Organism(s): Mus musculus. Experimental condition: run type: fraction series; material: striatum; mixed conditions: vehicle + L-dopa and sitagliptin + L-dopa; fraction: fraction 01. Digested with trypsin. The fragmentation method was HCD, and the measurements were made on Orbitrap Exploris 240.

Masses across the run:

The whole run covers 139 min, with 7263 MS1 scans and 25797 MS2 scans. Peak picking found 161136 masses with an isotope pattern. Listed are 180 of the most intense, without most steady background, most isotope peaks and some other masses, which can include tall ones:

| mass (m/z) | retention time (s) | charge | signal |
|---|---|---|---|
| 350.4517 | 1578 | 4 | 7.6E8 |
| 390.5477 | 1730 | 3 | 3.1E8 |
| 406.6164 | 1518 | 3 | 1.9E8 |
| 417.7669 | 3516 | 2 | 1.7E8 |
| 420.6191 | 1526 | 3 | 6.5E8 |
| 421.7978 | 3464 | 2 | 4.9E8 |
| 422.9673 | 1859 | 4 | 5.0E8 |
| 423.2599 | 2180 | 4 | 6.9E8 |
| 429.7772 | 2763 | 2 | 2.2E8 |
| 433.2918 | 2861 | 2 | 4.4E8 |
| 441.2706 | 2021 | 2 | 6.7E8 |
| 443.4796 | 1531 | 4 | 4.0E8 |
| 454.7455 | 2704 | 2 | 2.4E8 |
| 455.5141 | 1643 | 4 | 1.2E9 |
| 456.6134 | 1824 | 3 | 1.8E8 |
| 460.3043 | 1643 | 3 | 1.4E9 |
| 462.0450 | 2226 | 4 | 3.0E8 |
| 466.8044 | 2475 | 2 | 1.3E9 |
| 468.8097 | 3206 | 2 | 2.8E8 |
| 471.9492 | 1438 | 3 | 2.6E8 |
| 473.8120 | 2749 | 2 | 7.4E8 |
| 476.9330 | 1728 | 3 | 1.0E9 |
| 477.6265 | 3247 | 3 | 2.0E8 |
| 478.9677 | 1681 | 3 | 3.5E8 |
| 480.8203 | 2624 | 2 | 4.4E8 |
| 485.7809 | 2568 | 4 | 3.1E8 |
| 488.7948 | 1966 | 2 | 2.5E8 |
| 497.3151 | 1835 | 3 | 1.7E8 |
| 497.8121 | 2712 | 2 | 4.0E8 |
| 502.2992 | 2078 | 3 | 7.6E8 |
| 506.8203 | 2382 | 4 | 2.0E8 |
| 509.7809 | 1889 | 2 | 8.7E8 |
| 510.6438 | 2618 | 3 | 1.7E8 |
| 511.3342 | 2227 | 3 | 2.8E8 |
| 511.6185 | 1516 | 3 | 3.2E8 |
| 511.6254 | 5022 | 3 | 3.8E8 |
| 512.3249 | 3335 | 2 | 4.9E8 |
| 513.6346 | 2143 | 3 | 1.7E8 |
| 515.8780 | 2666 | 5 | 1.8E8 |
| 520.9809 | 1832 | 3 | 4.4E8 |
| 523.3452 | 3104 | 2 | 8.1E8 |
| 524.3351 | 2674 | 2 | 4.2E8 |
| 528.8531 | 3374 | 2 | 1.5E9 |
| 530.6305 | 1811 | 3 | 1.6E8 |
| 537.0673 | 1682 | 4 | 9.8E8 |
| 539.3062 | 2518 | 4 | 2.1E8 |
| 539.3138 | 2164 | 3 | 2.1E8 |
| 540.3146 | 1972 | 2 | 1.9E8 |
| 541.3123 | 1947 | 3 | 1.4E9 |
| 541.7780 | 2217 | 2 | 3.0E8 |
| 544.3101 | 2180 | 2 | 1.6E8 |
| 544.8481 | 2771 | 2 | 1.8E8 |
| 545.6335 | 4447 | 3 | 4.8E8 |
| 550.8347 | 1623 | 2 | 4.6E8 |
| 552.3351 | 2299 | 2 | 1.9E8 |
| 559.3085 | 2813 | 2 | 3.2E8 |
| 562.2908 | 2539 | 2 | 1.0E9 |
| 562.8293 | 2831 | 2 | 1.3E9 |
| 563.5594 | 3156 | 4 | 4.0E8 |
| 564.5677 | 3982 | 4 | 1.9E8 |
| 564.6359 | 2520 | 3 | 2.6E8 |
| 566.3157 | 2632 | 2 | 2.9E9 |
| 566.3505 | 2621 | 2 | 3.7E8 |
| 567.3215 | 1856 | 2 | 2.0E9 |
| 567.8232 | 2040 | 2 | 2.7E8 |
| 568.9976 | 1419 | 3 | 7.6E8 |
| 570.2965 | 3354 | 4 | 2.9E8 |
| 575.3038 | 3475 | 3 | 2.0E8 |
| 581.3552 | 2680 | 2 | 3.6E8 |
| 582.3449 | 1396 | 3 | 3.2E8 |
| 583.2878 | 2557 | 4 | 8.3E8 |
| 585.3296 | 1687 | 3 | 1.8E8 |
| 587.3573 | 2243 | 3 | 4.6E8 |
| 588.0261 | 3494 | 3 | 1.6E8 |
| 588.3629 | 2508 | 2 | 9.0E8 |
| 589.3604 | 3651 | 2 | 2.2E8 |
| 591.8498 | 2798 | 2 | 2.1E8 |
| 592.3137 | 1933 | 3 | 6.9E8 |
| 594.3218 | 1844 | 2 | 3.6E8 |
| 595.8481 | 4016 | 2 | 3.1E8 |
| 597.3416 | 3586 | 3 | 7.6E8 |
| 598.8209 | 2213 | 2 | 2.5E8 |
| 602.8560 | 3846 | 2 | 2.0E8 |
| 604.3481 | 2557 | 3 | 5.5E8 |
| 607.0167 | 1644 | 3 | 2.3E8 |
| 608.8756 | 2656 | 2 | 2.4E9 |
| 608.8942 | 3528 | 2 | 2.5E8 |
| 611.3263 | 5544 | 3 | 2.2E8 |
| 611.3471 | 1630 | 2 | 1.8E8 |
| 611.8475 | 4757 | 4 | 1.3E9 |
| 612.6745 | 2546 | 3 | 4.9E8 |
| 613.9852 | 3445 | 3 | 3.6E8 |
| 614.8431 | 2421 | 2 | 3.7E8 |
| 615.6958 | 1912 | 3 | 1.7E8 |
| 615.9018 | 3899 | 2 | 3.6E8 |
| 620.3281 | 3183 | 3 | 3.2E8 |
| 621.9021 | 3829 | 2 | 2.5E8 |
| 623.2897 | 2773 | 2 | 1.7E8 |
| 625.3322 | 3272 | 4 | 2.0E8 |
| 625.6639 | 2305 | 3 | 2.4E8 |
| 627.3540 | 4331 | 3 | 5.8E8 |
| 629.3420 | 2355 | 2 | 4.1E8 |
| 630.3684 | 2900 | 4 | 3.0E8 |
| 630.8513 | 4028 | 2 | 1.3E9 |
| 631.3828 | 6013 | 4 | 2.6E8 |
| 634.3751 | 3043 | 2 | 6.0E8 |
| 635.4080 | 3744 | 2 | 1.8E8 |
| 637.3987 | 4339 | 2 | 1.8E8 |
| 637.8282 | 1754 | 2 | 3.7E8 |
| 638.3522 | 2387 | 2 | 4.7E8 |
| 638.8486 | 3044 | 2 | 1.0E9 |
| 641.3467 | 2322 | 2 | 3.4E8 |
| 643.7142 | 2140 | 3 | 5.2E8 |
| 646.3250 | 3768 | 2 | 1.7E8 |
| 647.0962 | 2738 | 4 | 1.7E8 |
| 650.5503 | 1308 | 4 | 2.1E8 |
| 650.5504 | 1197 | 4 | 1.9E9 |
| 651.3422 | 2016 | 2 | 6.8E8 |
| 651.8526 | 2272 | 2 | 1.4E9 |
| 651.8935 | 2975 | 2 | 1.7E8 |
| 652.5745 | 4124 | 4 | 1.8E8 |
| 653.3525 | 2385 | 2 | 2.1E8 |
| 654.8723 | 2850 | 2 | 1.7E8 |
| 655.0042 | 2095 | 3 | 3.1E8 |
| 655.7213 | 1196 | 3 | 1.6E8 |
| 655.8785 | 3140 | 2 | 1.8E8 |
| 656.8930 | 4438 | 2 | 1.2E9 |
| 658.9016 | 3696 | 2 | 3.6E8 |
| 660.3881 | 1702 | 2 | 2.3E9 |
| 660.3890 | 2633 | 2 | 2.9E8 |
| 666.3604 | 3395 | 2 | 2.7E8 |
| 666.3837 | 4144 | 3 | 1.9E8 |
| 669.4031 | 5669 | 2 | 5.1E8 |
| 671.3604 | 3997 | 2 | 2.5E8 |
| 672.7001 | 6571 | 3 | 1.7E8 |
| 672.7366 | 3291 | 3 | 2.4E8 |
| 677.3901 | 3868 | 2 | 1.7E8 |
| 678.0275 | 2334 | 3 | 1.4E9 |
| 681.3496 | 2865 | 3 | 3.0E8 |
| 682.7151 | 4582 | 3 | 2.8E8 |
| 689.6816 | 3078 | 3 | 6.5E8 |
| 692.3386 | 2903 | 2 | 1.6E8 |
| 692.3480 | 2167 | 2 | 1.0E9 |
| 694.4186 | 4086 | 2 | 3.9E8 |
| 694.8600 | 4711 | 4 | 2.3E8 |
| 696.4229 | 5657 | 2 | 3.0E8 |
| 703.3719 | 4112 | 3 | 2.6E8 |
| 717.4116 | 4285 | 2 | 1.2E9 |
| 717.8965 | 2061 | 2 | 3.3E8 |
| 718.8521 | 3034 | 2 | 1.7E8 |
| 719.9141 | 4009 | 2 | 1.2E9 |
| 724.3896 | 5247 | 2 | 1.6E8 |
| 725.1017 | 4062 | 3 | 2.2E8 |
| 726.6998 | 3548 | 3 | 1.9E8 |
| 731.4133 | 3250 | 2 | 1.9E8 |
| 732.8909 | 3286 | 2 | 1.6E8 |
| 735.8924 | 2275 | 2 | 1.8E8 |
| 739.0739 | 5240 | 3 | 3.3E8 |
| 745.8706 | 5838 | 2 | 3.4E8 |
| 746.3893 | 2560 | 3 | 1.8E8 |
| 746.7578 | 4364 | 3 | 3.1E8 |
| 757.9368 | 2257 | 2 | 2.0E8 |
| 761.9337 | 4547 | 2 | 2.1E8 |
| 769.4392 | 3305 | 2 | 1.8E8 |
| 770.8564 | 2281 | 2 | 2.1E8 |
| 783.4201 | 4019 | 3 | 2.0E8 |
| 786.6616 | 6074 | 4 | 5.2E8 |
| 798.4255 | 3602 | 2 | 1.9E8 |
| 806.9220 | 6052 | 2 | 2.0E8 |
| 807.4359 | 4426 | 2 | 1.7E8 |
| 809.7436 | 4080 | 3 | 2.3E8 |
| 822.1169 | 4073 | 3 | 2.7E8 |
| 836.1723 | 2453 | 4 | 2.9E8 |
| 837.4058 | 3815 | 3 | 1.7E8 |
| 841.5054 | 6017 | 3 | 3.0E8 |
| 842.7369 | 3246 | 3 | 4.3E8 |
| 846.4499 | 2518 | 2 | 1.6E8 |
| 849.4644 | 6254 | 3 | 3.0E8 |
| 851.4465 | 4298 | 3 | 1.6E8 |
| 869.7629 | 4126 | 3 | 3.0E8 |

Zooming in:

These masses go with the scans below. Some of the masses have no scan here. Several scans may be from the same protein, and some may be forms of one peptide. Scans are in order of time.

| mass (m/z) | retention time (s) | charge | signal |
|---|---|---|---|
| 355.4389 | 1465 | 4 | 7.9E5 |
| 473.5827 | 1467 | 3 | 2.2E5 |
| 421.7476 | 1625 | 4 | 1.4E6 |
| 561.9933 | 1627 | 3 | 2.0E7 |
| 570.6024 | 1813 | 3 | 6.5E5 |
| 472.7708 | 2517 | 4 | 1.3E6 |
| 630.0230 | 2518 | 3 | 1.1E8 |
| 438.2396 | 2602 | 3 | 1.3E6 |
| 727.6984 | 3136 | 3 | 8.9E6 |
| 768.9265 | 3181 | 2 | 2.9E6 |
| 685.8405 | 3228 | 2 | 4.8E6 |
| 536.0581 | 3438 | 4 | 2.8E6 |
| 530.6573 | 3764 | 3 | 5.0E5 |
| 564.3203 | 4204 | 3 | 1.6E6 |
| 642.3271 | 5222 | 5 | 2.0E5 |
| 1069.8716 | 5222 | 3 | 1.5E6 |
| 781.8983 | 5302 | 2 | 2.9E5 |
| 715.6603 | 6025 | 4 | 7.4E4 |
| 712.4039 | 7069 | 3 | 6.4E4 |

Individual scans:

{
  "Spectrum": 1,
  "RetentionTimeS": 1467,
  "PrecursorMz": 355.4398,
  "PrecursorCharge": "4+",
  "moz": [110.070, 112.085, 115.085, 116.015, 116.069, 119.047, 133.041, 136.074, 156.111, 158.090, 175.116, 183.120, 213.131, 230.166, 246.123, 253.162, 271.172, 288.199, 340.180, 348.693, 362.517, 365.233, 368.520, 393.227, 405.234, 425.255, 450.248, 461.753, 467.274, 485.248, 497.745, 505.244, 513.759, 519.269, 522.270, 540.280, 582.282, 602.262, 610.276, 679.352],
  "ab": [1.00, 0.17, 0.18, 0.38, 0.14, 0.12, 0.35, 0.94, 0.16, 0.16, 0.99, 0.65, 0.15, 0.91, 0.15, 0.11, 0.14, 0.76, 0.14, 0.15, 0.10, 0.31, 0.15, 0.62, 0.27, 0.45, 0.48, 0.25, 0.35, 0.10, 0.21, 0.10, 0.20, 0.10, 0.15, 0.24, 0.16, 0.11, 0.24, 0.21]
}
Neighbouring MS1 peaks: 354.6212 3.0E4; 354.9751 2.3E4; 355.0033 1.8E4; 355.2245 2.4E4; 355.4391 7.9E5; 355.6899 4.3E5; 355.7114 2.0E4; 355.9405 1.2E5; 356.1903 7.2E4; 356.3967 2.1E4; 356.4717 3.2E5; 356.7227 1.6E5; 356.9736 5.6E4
Interpretation: (+229.16)-YGC(+57.02)IRDHLR - very strong
From: Cullin-3 (Cul3, Q9JLV5)
Fragment matches: 175.12: y1 | 288.20: y2 | 425.26: y3 | 213.13: y3++ | 540.28: y4 | 348.69: y5++ | 405.23: y6++ | 485.25: y7++ | 513.76: y8++ | 393.23: b1 | 450.25: b2 | 610.28: b3 | 497.75: b6++ | 158.09: y1-NH3 | 271.17: y2-NH3 | 522.27: y4-H2O | 679.35: y5-NH3 | 340.18: y5-NH3++ | 505.24: y8-NH3++ | 365.23: a1 | 582.28: a3 | 110.07: Imm-H | 112.09: Imm-R-NH3 | 133.04: Imm-C(cam) | 136.07: Imm-Y | 230.17: tag ion

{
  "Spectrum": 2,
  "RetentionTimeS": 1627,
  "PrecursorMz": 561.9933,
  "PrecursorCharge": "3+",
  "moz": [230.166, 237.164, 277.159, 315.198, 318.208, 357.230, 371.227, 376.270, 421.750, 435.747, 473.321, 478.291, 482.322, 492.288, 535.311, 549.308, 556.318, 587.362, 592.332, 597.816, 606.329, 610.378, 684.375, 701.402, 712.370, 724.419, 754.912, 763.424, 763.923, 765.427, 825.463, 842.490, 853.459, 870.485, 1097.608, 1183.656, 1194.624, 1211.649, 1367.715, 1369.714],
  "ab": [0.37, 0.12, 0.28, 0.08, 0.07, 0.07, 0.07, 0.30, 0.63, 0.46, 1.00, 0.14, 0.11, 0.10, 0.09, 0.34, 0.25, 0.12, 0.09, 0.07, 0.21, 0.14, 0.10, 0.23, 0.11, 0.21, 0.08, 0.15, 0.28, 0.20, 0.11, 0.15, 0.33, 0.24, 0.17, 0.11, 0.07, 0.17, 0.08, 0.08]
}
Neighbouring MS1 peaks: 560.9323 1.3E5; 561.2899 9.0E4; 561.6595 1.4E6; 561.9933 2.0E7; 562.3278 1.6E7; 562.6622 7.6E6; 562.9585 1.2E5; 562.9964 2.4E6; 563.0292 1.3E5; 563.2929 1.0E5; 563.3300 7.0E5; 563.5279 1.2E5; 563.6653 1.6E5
Interpretation: (+229.16)-IRQNEINNPK(+229.16) - very strong
From: Splicing factor 3A subunit 1 (Sf3a1, Q8K4Z5)
Fragment matches: 376.27: y1 | 473.32: y2 | 237.16: y2++ | 587.36: y3 | 701.40: y4 | 371.23: b4++ | 870.49: b5 | 435.75: b5++ | 492.29: b6++ | 1097.61: b7 | 549.31: b7++ | 1211.65: b8 | 606.33: b8++ | 684.38: y4-NH3 | 482.32: b2-NH3 | 610.38: b3-NH3 | 724.42: b4-NH3 | 853.46: b5-NH3 | 1194.62: b8-NH3 | 597.82: b8-NH3++ | 1183.66: a8 | 556.32: precursor-NH3+++ | 842.49: precursor++ | 230.17: tag ion

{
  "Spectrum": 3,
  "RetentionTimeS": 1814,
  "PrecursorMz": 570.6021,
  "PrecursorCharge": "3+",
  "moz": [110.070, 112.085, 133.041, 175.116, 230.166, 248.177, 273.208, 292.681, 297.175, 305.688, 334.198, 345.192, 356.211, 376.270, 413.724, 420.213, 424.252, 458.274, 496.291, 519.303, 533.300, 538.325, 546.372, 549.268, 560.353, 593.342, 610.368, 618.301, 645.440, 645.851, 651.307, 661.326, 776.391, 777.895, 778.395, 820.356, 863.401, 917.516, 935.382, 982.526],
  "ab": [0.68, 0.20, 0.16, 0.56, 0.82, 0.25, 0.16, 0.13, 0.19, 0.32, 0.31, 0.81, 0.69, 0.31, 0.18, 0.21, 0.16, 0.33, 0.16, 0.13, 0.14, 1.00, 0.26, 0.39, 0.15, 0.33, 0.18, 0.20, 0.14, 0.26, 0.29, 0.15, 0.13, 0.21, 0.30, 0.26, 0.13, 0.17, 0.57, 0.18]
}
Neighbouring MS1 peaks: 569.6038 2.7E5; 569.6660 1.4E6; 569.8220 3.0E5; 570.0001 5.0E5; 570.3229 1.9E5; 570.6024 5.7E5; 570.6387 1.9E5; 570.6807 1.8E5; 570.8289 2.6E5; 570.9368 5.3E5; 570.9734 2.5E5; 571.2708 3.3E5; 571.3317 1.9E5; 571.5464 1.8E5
Interpretation: (+229.16)-N(+0.98)LC(+57.02)SDDTPM(+15.99)VRR - very strong
From: Serine/threonine-protein phosphatase 2A 65 kDa regulatory subunit A alpha isoform (Ppp2r1a, Q76MZ3)
Fragment matches: 175.12: y1 | 345.19: b1 | 458.27: b2 | 618.30: b3 | 820.36: b5 | 935.38: b6 | 610.37: y5-CH4SO | 549.27: precursor-CH4SO+++ | 112.09: Imm-R-NH3 | 133.04: Imm-C(cam) | 230.17: tag ion

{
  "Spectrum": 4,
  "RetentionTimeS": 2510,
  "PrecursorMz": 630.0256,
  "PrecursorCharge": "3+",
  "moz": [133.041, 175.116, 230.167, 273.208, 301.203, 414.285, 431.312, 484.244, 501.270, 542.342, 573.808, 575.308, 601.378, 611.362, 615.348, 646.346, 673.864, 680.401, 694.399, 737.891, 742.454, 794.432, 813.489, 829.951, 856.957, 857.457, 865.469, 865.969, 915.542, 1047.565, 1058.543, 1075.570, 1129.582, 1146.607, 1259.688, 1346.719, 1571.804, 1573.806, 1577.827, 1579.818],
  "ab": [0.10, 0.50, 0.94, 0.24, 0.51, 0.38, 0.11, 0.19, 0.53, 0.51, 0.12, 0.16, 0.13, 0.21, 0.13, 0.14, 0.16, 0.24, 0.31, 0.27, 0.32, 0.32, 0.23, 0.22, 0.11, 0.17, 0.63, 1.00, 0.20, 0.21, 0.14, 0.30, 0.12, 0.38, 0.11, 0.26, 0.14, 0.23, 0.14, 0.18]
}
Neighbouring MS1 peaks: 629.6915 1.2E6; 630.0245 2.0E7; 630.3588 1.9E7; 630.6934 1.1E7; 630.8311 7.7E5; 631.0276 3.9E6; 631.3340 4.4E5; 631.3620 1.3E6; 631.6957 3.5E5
Interpretation: (+229.16)-ALQSLAC(+57.02)GK(+229.16)PTQR - very strong
From: Cullin-3 (Cul3, Q9JLV5)
Fragment matches: 175.12: y1 | 501.27: y4 | 915.54: y6 | 1075.57: y7 | 1146.61: y8 | 573.81: y8++ | 1259.69: y9 | 1346.72: y10 | 673.86: y10++ | 737.89: y11++ | 794.43: y12++ | 301.20: b1 | 414.29: b2 | 542.34: b3 | 742.45: b5 | 813.49: b6 | 694.40: b9++ | 484.24: y4-NH3 | 1058.54: y7-NH3 | 1129.58: y8-NH3 | 611.36: b4-H2O | 273.21: a1 | 575.31: internal-C(+57.02)GK(+229.16) | 646.35: internal-AC(+57.02)GK(+229.16) | 133.04: Imm-C(cam) | 230.17: tag ion

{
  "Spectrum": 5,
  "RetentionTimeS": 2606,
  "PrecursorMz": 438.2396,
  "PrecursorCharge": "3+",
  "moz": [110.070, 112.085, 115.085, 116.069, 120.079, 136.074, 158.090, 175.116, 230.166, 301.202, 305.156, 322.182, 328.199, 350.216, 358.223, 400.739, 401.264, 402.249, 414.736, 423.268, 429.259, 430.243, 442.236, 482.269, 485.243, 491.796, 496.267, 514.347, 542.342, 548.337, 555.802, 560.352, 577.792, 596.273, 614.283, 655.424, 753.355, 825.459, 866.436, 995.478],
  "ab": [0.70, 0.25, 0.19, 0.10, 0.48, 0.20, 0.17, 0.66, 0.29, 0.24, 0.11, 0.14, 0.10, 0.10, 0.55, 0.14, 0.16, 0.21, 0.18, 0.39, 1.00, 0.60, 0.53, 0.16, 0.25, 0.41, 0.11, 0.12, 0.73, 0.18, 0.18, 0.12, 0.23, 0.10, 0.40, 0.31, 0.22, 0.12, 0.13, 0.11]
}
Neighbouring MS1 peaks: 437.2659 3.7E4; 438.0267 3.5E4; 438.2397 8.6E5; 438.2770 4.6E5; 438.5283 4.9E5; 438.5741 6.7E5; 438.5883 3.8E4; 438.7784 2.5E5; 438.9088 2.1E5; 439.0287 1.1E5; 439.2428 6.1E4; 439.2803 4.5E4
Interpretation: (+229.16)-AELRQ(+0.98)YFR - very strong
From: Serine/threonine-protein phosphatase 2A 65 kDa regulatory subunit A alpha isoform (Ppp2r1a, Q76MZ3)
Fragment matches: 175.12: y1 | 322.18: y2 | 485.24: y3 | 614.28: y4 | 442.24: y6++ | 301.20: b1 | 430.24: b2 | 350.22: b4++ | 414.74: b5++ | 496.27: b6++ | 158.09: y1-NH3 | 305.16: y2-NH3 | 596.27: y4-H2O | 753.36: y5-NH3 | 866.44: y6-NH3 | 995.48: y7-NH3 | 402.25: a2 | 112.09: Imm-R-NH3 | 120.08: Imm-F | 136.07: Imm-Y | 230.17: tag ion

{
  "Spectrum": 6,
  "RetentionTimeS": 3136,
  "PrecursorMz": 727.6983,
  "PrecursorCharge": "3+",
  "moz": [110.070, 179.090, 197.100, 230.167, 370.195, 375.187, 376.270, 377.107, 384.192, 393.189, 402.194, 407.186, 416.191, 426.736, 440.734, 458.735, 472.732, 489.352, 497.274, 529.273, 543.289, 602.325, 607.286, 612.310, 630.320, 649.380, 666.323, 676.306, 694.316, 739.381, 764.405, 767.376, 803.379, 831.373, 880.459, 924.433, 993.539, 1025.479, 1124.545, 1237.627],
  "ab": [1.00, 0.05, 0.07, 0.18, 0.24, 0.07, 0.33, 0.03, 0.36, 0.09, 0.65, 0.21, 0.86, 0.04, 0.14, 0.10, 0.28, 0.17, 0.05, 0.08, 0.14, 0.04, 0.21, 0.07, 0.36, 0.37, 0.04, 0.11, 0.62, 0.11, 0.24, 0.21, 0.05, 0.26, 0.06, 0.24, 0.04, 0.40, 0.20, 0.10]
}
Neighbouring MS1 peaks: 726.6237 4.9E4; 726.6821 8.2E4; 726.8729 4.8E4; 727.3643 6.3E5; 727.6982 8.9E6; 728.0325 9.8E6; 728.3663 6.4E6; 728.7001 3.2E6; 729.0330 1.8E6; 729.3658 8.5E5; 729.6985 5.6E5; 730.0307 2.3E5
Interpretation: (+229.16)-M(+15.99)TESHLLVTC(+57.02)DC(+57.02)LK(+229.16) - very strong
From: DCC-interacting protein 13-alpha (Appl1, Q8K3H0)
Fragment matches: 376.27: y1 | 489.35: y2 | 649.38: y3 | 764.41: y4 | 924.43: y5 | 1025.48: y6 | 1124.55: y7 | 1237.63: y8 | 607.29: b3 | 694.32: b4 | 831.37: b5 | 416.19: b5++ | 472.73: b6++ | 529.27: b7++ | 543.29: b3-CH4SO | 630.32: b4-CH4SO | 676.31: b4-H2O | 767.38: b5-CH4SO | 407.19: b5-H2O++ | 880.46: b6-CH4SO | 993.54: b7-CH4SO | 666.32: a4 | 803.38: a5 | 377.11: internal-TC(+57.02)D | 110.07: Imm-H | 230.17: tag ion

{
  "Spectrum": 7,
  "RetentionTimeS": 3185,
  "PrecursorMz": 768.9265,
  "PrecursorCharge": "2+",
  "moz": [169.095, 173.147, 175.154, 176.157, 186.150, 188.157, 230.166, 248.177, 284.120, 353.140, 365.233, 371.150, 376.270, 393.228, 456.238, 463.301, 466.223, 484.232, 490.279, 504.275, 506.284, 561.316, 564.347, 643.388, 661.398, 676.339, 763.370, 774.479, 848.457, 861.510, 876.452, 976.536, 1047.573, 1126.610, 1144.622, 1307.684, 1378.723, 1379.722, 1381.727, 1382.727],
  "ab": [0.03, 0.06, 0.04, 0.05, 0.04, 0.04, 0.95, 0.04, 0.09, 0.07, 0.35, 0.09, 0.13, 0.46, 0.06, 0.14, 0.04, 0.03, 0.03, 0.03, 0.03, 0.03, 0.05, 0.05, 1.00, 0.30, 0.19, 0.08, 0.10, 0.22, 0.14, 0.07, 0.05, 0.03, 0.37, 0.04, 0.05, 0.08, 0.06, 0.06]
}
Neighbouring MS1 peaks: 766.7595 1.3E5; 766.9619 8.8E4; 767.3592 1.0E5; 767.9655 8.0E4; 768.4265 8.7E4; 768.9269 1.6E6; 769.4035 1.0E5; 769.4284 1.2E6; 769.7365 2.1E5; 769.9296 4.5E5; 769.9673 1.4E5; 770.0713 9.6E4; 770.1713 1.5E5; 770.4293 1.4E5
Interpretation: (+229.16)-YPADSLPTSK(+229.16) - very strong
From: Lysocardiolipin acyltransferase 1 (Lclat1, Q3UN02)
Fragment matches: 376.27: y1 | 463.30: y2 | 564.35: y3 | 661.40: y4 | 774.48: y5 | 861.51: y6 | 976.54: y7 | 1047.57: y8 | 1144.62: y9 | 393.23: b1 | 490.28: b2 | 561.32: b3 | 676.34: b4 | 763.37: b5 | 876.45: b6 | 643.39: y4-H2O | 1126.61: y9-H2O | 365.23: a1 | 848.46: a6 | 169.10: internal-PA | 284.12: internal-PAD | 371.15: internal-PADS | 484.23: internal-PADSL | 230.17: tag ion

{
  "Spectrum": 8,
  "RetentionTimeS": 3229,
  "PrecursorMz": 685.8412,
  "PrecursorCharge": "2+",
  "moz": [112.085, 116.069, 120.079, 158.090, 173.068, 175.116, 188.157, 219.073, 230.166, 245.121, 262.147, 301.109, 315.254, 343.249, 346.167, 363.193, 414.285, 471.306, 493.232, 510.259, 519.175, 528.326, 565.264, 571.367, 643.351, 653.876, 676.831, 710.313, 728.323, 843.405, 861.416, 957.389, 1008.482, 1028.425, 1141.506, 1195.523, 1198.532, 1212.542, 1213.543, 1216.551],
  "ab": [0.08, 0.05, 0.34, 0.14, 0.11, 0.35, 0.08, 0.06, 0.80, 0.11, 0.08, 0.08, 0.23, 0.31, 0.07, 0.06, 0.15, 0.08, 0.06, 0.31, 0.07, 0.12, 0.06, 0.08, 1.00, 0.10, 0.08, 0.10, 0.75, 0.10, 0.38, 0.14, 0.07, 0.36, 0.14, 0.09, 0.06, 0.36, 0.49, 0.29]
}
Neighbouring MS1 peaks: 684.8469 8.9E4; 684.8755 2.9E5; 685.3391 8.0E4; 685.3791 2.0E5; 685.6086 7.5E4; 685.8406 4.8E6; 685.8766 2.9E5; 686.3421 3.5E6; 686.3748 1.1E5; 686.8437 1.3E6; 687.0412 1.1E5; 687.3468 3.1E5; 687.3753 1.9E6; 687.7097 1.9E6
Interpretation: (+229.16)-LAGGDW(+31.99)FTSR - strong
From: Serine/threonine-protein phosphatase 2A 65 kDa regulatory subunit A alpha isoform (Ppp2r1a, Q76MZ3)
Fragment matches: 175.12: y1 | 262.15: y2 | 363.19: y3 | 510.26: y4 | 728.32: y5 | 957.39: y8 | 1028.43: y9 | 343.25: b1 | 414.29: b2 | 471.31: b3 | 528.33: b4 | 643.35: b5 | 861.42: b6 | 1008.48: b7 | 158.09: y1-NH3 | 245.12: y2-NH3 | 346.17: y3-NH3 | 493.23: y4-NH3 | 710.31: y5-H2O | 843.41: b6-H2O | 315.25: a1 | 676.83: precursor-H2O++ | 301.11: internal-AGGD | 112.09: Imm-R-NH3 | 120.08: Imm-F | 230.17: tag ion

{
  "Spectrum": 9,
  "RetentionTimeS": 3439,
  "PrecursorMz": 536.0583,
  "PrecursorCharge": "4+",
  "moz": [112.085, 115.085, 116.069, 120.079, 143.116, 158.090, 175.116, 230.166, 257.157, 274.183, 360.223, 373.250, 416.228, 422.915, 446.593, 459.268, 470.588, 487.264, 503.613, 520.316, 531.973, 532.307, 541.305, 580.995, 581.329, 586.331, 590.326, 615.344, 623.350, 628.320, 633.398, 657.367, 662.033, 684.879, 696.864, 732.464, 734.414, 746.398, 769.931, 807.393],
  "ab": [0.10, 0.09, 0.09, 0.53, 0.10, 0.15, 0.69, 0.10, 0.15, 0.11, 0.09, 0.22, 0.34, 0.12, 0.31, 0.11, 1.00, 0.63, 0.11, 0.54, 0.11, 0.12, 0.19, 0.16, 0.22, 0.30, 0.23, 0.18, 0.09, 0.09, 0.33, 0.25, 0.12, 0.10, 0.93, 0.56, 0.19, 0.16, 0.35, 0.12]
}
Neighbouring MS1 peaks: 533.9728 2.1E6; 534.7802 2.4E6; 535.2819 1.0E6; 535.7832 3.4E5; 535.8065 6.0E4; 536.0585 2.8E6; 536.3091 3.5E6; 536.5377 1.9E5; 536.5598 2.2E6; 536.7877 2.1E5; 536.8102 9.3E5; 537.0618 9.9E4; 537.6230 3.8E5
Interpretation: (+229.16)-GEAVAVRPREDVLFVVR - very strong
From: VPS10 domain-containing receptor SorCS2 (Sorcs2, Q9EPR5)
Fragment matches: 175.12: y1 | 274.18: y2 | 373.25: y3 | 520.32: y4 | 633.40: y5 | 732.46: y6 | 615.34: y10++ | 416.23: b2 | 487.26: b3 | 586.33: b4 | 657.37: b5 | 470.59: b11+++ | 503.61: b12+++ | 541.31: b13+++ | 590.33: b14+++ | 623.35: b15+++ | 158.09: y1-NH3 | 257.16: y2-NH3 | 684.88: y11-NH3++ | 734.41: y12-NH3++ | 769.93: y13-NH3++ | 696.86: b11-NH3++ | 746.40: b12-NH3++ | 459.27: a3 | 360.22: internal-VLF | 112.09: Imm-R-NH3 | 120.08: Imm-F | 230.17: tag ion

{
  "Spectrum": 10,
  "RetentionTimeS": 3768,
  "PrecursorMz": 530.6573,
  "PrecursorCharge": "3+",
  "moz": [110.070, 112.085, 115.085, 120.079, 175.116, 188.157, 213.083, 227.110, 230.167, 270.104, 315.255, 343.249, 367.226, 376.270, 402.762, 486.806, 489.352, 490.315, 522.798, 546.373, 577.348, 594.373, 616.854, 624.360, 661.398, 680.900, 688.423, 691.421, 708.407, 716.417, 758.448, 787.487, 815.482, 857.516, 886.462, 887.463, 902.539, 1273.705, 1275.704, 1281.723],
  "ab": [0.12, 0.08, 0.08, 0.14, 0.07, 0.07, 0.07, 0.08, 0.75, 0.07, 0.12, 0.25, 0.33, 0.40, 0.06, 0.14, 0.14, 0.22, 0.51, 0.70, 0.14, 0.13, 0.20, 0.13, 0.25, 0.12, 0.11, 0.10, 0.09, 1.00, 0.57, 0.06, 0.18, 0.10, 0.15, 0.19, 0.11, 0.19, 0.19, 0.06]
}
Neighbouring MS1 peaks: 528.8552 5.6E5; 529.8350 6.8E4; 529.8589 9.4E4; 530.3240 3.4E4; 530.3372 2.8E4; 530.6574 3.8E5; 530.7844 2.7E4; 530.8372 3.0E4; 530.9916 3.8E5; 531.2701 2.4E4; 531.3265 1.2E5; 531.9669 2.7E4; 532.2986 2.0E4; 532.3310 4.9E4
Interpretation: (+229.16)-LFSRVPN(+0.98)GLK(+229.16) - very strong
From: Cullin-3 (Cul3, Q9JLV5)
Fragment matches: 376.27: y1 | 489.35: y2 | 546.37: y3 | 661.40: y4 | 758.45: y5 | 857.52: y6 | 624.36: y9++ | 343.25: b1 | 490.32: b2 | 577.35: b3 | 367.23: b4++ | 522.80: b7++ | 716.42: b4-NH3 | 815.48: b5-NH3 | 315.26: a1 | 213.08: internal-PN(+0.98) | 270.10: internal-PN(+0.98)G | 112.09: Imm-R-NH3 | 120.08: Imm-F | 230.17: tag ion

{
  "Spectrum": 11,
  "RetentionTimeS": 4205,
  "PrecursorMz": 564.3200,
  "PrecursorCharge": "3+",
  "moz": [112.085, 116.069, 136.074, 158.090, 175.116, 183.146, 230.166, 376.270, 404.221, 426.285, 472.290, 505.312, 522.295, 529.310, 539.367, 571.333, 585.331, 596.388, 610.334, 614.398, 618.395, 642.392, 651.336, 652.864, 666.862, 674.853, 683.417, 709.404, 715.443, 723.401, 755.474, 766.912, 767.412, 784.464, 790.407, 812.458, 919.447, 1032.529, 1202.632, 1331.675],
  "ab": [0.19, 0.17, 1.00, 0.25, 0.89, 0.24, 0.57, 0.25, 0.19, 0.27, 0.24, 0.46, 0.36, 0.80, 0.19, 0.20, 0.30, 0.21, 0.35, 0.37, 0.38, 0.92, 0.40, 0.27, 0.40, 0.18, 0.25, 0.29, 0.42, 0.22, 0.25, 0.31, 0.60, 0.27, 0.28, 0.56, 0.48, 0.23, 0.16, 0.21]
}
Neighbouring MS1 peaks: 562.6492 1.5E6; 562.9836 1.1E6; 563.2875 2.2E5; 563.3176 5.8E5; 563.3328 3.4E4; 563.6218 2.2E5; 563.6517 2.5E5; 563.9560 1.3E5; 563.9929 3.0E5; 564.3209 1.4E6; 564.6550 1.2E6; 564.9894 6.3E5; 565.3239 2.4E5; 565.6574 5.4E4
Interpretation: (+229.16)-IEGLIEREYLAR - very strong
From: Cullin-3 (Cul3, Q9JLV5)
Fragment matches: 175.12: y1 | 522.30: y4 | 651.34: y5 | 404.22: y6++ | 610.33: y10++ | 674.85: y11++ | 472.29: b2 | 529.31: b3 | 642.39: b4 | 755.47: b5 | 585.33: b8++ | 666.86: b9++ | 723.40: b10++ | 158.09: y1-NH3 | 790.41: y6-NH3 | 919.45: y7-NH3 | 1032.53: y8-NH3 | 1202.63: y10-NH3 | 1331.68: y11-NH3 | 614.40: a4 | 112.09: Imm-R-NH3 | 136.07: Imm-Y | 230.17: tag ion

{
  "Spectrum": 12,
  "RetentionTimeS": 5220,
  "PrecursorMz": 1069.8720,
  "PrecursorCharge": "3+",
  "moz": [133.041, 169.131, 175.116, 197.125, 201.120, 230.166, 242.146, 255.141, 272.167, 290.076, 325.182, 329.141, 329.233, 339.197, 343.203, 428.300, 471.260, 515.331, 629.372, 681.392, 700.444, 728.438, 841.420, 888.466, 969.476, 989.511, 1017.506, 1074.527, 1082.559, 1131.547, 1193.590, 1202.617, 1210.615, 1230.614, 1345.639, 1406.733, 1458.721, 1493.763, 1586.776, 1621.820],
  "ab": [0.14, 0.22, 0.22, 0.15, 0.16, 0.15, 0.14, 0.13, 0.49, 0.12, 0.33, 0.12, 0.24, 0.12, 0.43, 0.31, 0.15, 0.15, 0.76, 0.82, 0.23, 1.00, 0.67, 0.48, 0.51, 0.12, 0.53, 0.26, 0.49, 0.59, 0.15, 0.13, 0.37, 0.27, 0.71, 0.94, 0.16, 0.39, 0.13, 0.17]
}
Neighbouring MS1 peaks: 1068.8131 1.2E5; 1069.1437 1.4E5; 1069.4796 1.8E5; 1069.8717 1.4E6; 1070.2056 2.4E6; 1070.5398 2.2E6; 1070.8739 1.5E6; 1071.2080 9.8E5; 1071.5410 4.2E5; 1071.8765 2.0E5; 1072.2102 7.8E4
Interpretation: (+229.16)-VVSNVC(+57.02)EGGVDLQQSPVQLQC(+57.02)PLQAPR - very strong
From: VPS10 domain-containing receptor SorCS2 (Sorcs2, Q9EPR5)
Fragment matches: 175.12: y1 | 272.17: y2 | 343.20: y3 | 471.26: y4 | 681.39: y6 | 841.42: y7 | 969.48: y8 | 1082.56: y9 | 1210.62: y10 | 1406.73: y12 | 1493.76: y13 | 1621.82: y14 | 329.23: b1 | 428.30: b2 | 515.33: b3 | 629.37: b4 | 728.44: b5 | 888.47: b6 | 1017.51: b7 | 1074.53: b8 | 1131.55: b9 | 1230.61: b10 | 1345.64: b11 | 1458.72: b12 | 1586.78: b13 | 255.14: y2-NH3 | 1193.59: y10-NH3 | 700.44: a5 | 989.51: a7 | 1202.62: a10 | 169.13: internal-PV-CO | 197.13: internal-PV | 242.15: internal-LQ | 290.08: internal-C(+57.02)E | 325.18: internal-PVQ | 329.14: internal-GGVD | 339.20: internal-PLQ | 133.04: Imm-C(cam) | 230.17: tag ion

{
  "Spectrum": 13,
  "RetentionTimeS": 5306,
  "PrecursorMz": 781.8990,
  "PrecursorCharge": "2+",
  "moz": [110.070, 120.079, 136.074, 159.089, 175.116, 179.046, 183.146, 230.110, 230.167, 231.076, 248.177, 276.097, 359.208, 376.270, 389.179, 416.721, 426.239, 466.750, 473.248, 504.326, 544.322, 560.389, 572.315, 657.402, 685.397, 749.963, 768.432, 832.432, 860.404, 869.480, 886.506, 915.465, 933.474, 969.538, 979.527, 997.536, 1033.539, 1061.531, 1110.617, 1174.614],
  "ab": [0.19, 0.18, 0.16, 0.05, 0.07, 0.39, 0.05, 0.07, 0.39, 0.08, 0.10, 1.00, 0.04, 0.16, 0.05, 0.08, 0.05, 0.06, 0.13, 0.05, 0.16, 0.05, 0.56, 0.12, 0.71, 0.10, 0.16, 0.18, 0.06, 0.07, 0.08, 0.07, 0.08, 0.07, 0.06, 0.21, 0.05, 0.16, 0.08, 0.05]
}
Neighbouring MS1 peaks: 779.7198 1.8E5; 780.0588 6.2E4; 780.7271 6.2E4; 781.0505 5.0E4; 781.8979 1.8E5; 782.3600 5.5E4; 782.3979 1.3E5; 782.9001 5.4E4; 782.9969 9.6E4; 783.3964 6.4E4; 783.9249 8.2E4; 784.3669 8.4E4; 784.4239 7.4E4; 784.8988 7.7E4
Interpretation: (+229.16)-ENVIM(+15.99)TQILPC(+57.02) - very strong
From: Serine/threonine-protein phosphatase 2A 65 kDa regulatory subunit A alpha isoform (Ppp2r1a, Q76MZ3)
Fragment matches: 179.05: y1 | 276.10: y2 | 389.18: y3 | 359.21: b1 | 473.25: b2 | 572.32: b3 | 685.40: b4 | 832.43: b5 | 933.47: b6 | 1061.53: b7 | 1174.61: b8 | 768.43: b5-CH4SO | 869.48: b6-CH4SO | 915.47: b6-H2O | 997.54: b7-CH4SO | 1110.62: b8-CH4SO | 544.32: a3 | 657.40: a4 | 1033.54: a7 | 230.11: internal-TQ | 230.17: tag ion

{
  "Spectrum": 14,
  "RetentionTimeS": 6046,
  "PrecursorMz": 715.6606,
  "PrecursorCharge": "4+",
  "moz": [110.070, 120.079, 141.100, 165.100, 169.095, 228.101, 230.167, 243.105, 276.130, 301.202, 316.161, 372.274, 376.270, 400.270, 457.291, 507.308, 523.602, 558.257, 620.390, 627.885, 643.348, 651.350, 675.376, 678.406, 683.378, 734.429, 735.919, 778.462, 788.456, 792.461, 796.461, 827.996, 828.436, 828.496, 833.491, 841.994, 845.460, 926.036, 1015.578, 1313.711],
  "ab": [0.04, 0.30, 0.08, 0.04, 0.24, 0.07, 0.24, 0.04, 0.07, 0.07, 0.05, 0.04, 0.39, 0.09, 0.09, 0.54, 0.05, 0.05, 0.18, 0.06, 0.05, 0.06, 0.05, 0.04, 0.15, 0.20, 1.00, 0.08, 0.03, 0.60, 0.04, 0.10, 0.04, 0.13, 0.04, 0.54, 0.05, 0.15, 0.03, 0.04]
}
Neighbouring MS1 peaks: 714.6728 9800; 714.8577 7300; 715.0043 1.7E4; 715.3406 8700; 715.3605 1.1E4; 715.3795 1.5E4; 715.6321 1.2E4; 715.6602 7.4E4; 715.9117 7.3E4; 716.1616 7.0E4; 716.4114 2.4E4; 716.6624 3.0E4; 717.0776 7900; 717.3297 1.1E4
Interpretation: (+229.16)-AVGPEITK(+229.16)TDLVPAFQNLMK(+229.16) - very strong
From: Serine/threonine-protein phosphatase 2A 65 kDa regulatory subunit A alpha isoform (Ppp2r1a, Q76MZ3)
Fragment matches: 376.27: y1 | 507.31: y2 | 620.39: y3 | 734.43: y4 | 301.20: b1 | 400.27: b2 | 457.29: b3 | 683.38: b5 | 796.46: b6 | 627.89: b8++ | 678.41: b9++ | 735.92: b10++ | 792.46: b11++ | 841.99: b12++ | 926.04: b14++ | 845.46: y5-NH3 | 372.27: a2 | 141.10: internal-PA-CO | 169.10: internal-PA | 243.11: internal-QN | 276.13: internal-FQ | 316.16: internal-PAF | 558.26: internal-PAFQN | 675.38: internal-TK(+229.16)TD | 120.08: Imm-F | 230.17: tag ion

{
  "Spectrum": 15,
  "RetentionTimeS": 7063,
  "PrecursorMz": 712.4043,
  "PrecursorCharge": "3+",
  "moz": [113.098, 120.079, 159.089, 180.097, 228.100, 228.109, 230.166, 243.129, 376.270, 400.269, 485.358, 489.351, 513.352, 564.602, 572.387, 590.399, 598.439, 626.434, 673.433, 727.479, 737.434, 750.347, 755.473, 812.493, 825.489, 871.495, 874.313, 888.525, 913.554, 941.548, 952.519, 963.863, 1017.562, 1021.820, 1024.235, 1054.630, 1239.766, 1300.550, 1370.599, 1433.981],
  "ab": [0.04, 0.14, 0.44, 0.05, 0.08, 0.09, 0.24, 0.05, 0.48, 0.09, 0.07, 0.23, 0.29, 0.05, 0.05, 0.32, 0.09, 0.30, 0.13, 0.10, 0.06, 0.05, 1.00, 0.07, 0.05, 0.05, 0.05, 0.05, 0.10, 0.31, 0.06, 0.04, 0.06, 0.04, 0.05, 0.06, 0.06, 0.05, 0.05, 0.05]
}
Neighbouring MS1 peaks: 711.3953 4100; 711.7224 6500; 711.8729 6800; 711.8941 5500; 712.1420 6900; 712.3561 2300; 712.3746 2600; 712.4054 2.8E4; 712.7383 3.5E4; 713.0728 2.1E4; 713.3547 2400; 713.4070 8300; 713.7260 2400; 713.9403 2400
Interpretation: (+229.16)-LGLIEWIENTM(+15.99)TLK(+229.16) - very strong
From: DNA-dependent protein kinase catalytic subunit (Prkdc, P97313)
Fragment matches: 376.27: y1 | 489.35: y2 | 590.40: y3 | 737.43: y4 | 952.52: y6 | 400.27: b2 | 513.35: b3 | 626.43: b4 | 755.47: b5 | 941.55: b6 | 1054.63: b7 | 572.39: y3-H2O | 673.43: y4-CH4SO | 888.53: y6-CH4SO | 1017.56: y7-CH4SO | 485.36: a3 | 598.44: a4 | 727.48: a5 | 913.55: a6 | 243.13: internal-IE | 159.09: Imm-W | 230.17: tag ion

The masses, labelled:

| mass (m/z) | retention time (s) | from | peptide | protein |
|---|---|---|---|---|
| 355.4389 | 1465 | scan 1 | (+229.16)-YGC(+57.02)IRDHLR | Cul3 |
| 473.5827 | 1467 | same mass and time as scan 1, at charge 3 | (+229.16)-YGC(+57.02)IRDHLR | Cul3 |
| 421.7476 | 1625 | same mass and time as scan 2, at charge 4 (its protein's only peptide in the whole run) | (+229.16)-IRQNEINNPK(+229.16) | Sf3a1 (rests on one peptide) |
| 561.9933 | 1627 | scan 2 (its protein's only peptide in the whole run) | (+229.16)-IRQNEINNPK(+229.16) | Sf3a1 (rests on one peptide) |
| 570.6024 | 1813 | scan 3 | (+229.16)-N(+0.98)LC(+57.02)SDDTPM(+15.99)VRR | Ppp2r1a |
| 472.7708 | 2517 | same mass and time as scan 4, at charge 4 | (+229.16)-ALQSLAC(+57.02)GK(+229.16)PTQR | Cul3 |
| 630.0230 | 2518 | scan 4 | (+229.16)-ALQSLAC(+57.02)GK(+229.16)PTQR | Cul3 |
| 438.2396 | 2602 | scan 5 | (+229.16)-AELRQ(+0.98)YFR | Ppp2r1a |
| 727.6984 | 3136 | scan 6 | (+229.16)-M(+15.99)TESHLLVTC(+57.02)DC(+57.02)LK(+229.16) | Appl1 |
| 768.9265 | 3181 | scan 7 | (+229.16)-YPADSLPTSK(+229.16) | Lclat1 |
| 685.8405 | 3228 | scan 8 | (+229.16)-LAGGDW(+31.99)FTSR | Ppp2r1a |
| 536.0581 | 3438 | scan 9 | (+229.16)-GEAVAVRPREDVLFVVR | Sorcs2 |
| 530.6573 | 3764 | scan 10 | (+229.16)-LFSRVPN(+0.98)GLK(+229.16) | Cul3 |
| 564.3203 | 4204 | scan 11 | (+229.16)-IEGLIEREYLAR | Cul3 |
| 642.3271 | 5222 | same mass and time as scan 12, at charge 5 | (+229.16)-VVSNVC(+57.02)EGGVDLQQSPVQLQC(+57.02)PLQAPR | Sorcs2 |
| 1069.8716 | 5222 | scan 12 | (+229.16)-VVSNVC(+57.02)EGGVDLQQSPVQLQC(+57.02)PLQAPR | Sorcs2 |
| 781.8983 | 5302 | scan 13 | (+229.16)-ENVIM(+15.99)TQILPC(+57.02) | Ppp2r1a |
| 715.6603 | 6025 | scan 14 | (+229.16)-AVGPEITK(+229.16)TDLVPAFQNLMK(+229.16) | Ppp2r1a |
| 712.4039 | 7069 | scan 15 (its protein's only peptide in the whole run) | (+229.16)-LGLIEWIENTM(+15.99)TLK(+229.16) | Prkdc (rests on one peptide) |

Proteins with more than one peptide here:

- Scans 1, 4, 10 and 11: 4 peptides of Cullin-3 (Cul3, Q9JLV5). These scans cover residues 154-162, 302-311, 630-642 and 745-756 of its 768 residues.
- Scans 3, 5, 8, 13 and 14: 5 peptides of Serine/threonine-protein phosphatase 2A 65 kDa regulatory subunit A alpha isoform (Ppp2r1a, Q76MZ3). These scans cover residues 135-144, 164-183, 273-292 and 319-329 of its 589 residues.
- Scans 9 and 12: 2 peptides of VPS10 domain-containing receptor SorCS2 (Sorcs2, Q9EPR5). These scans cover residues 755-781 and 789-805 of its 1159 residues.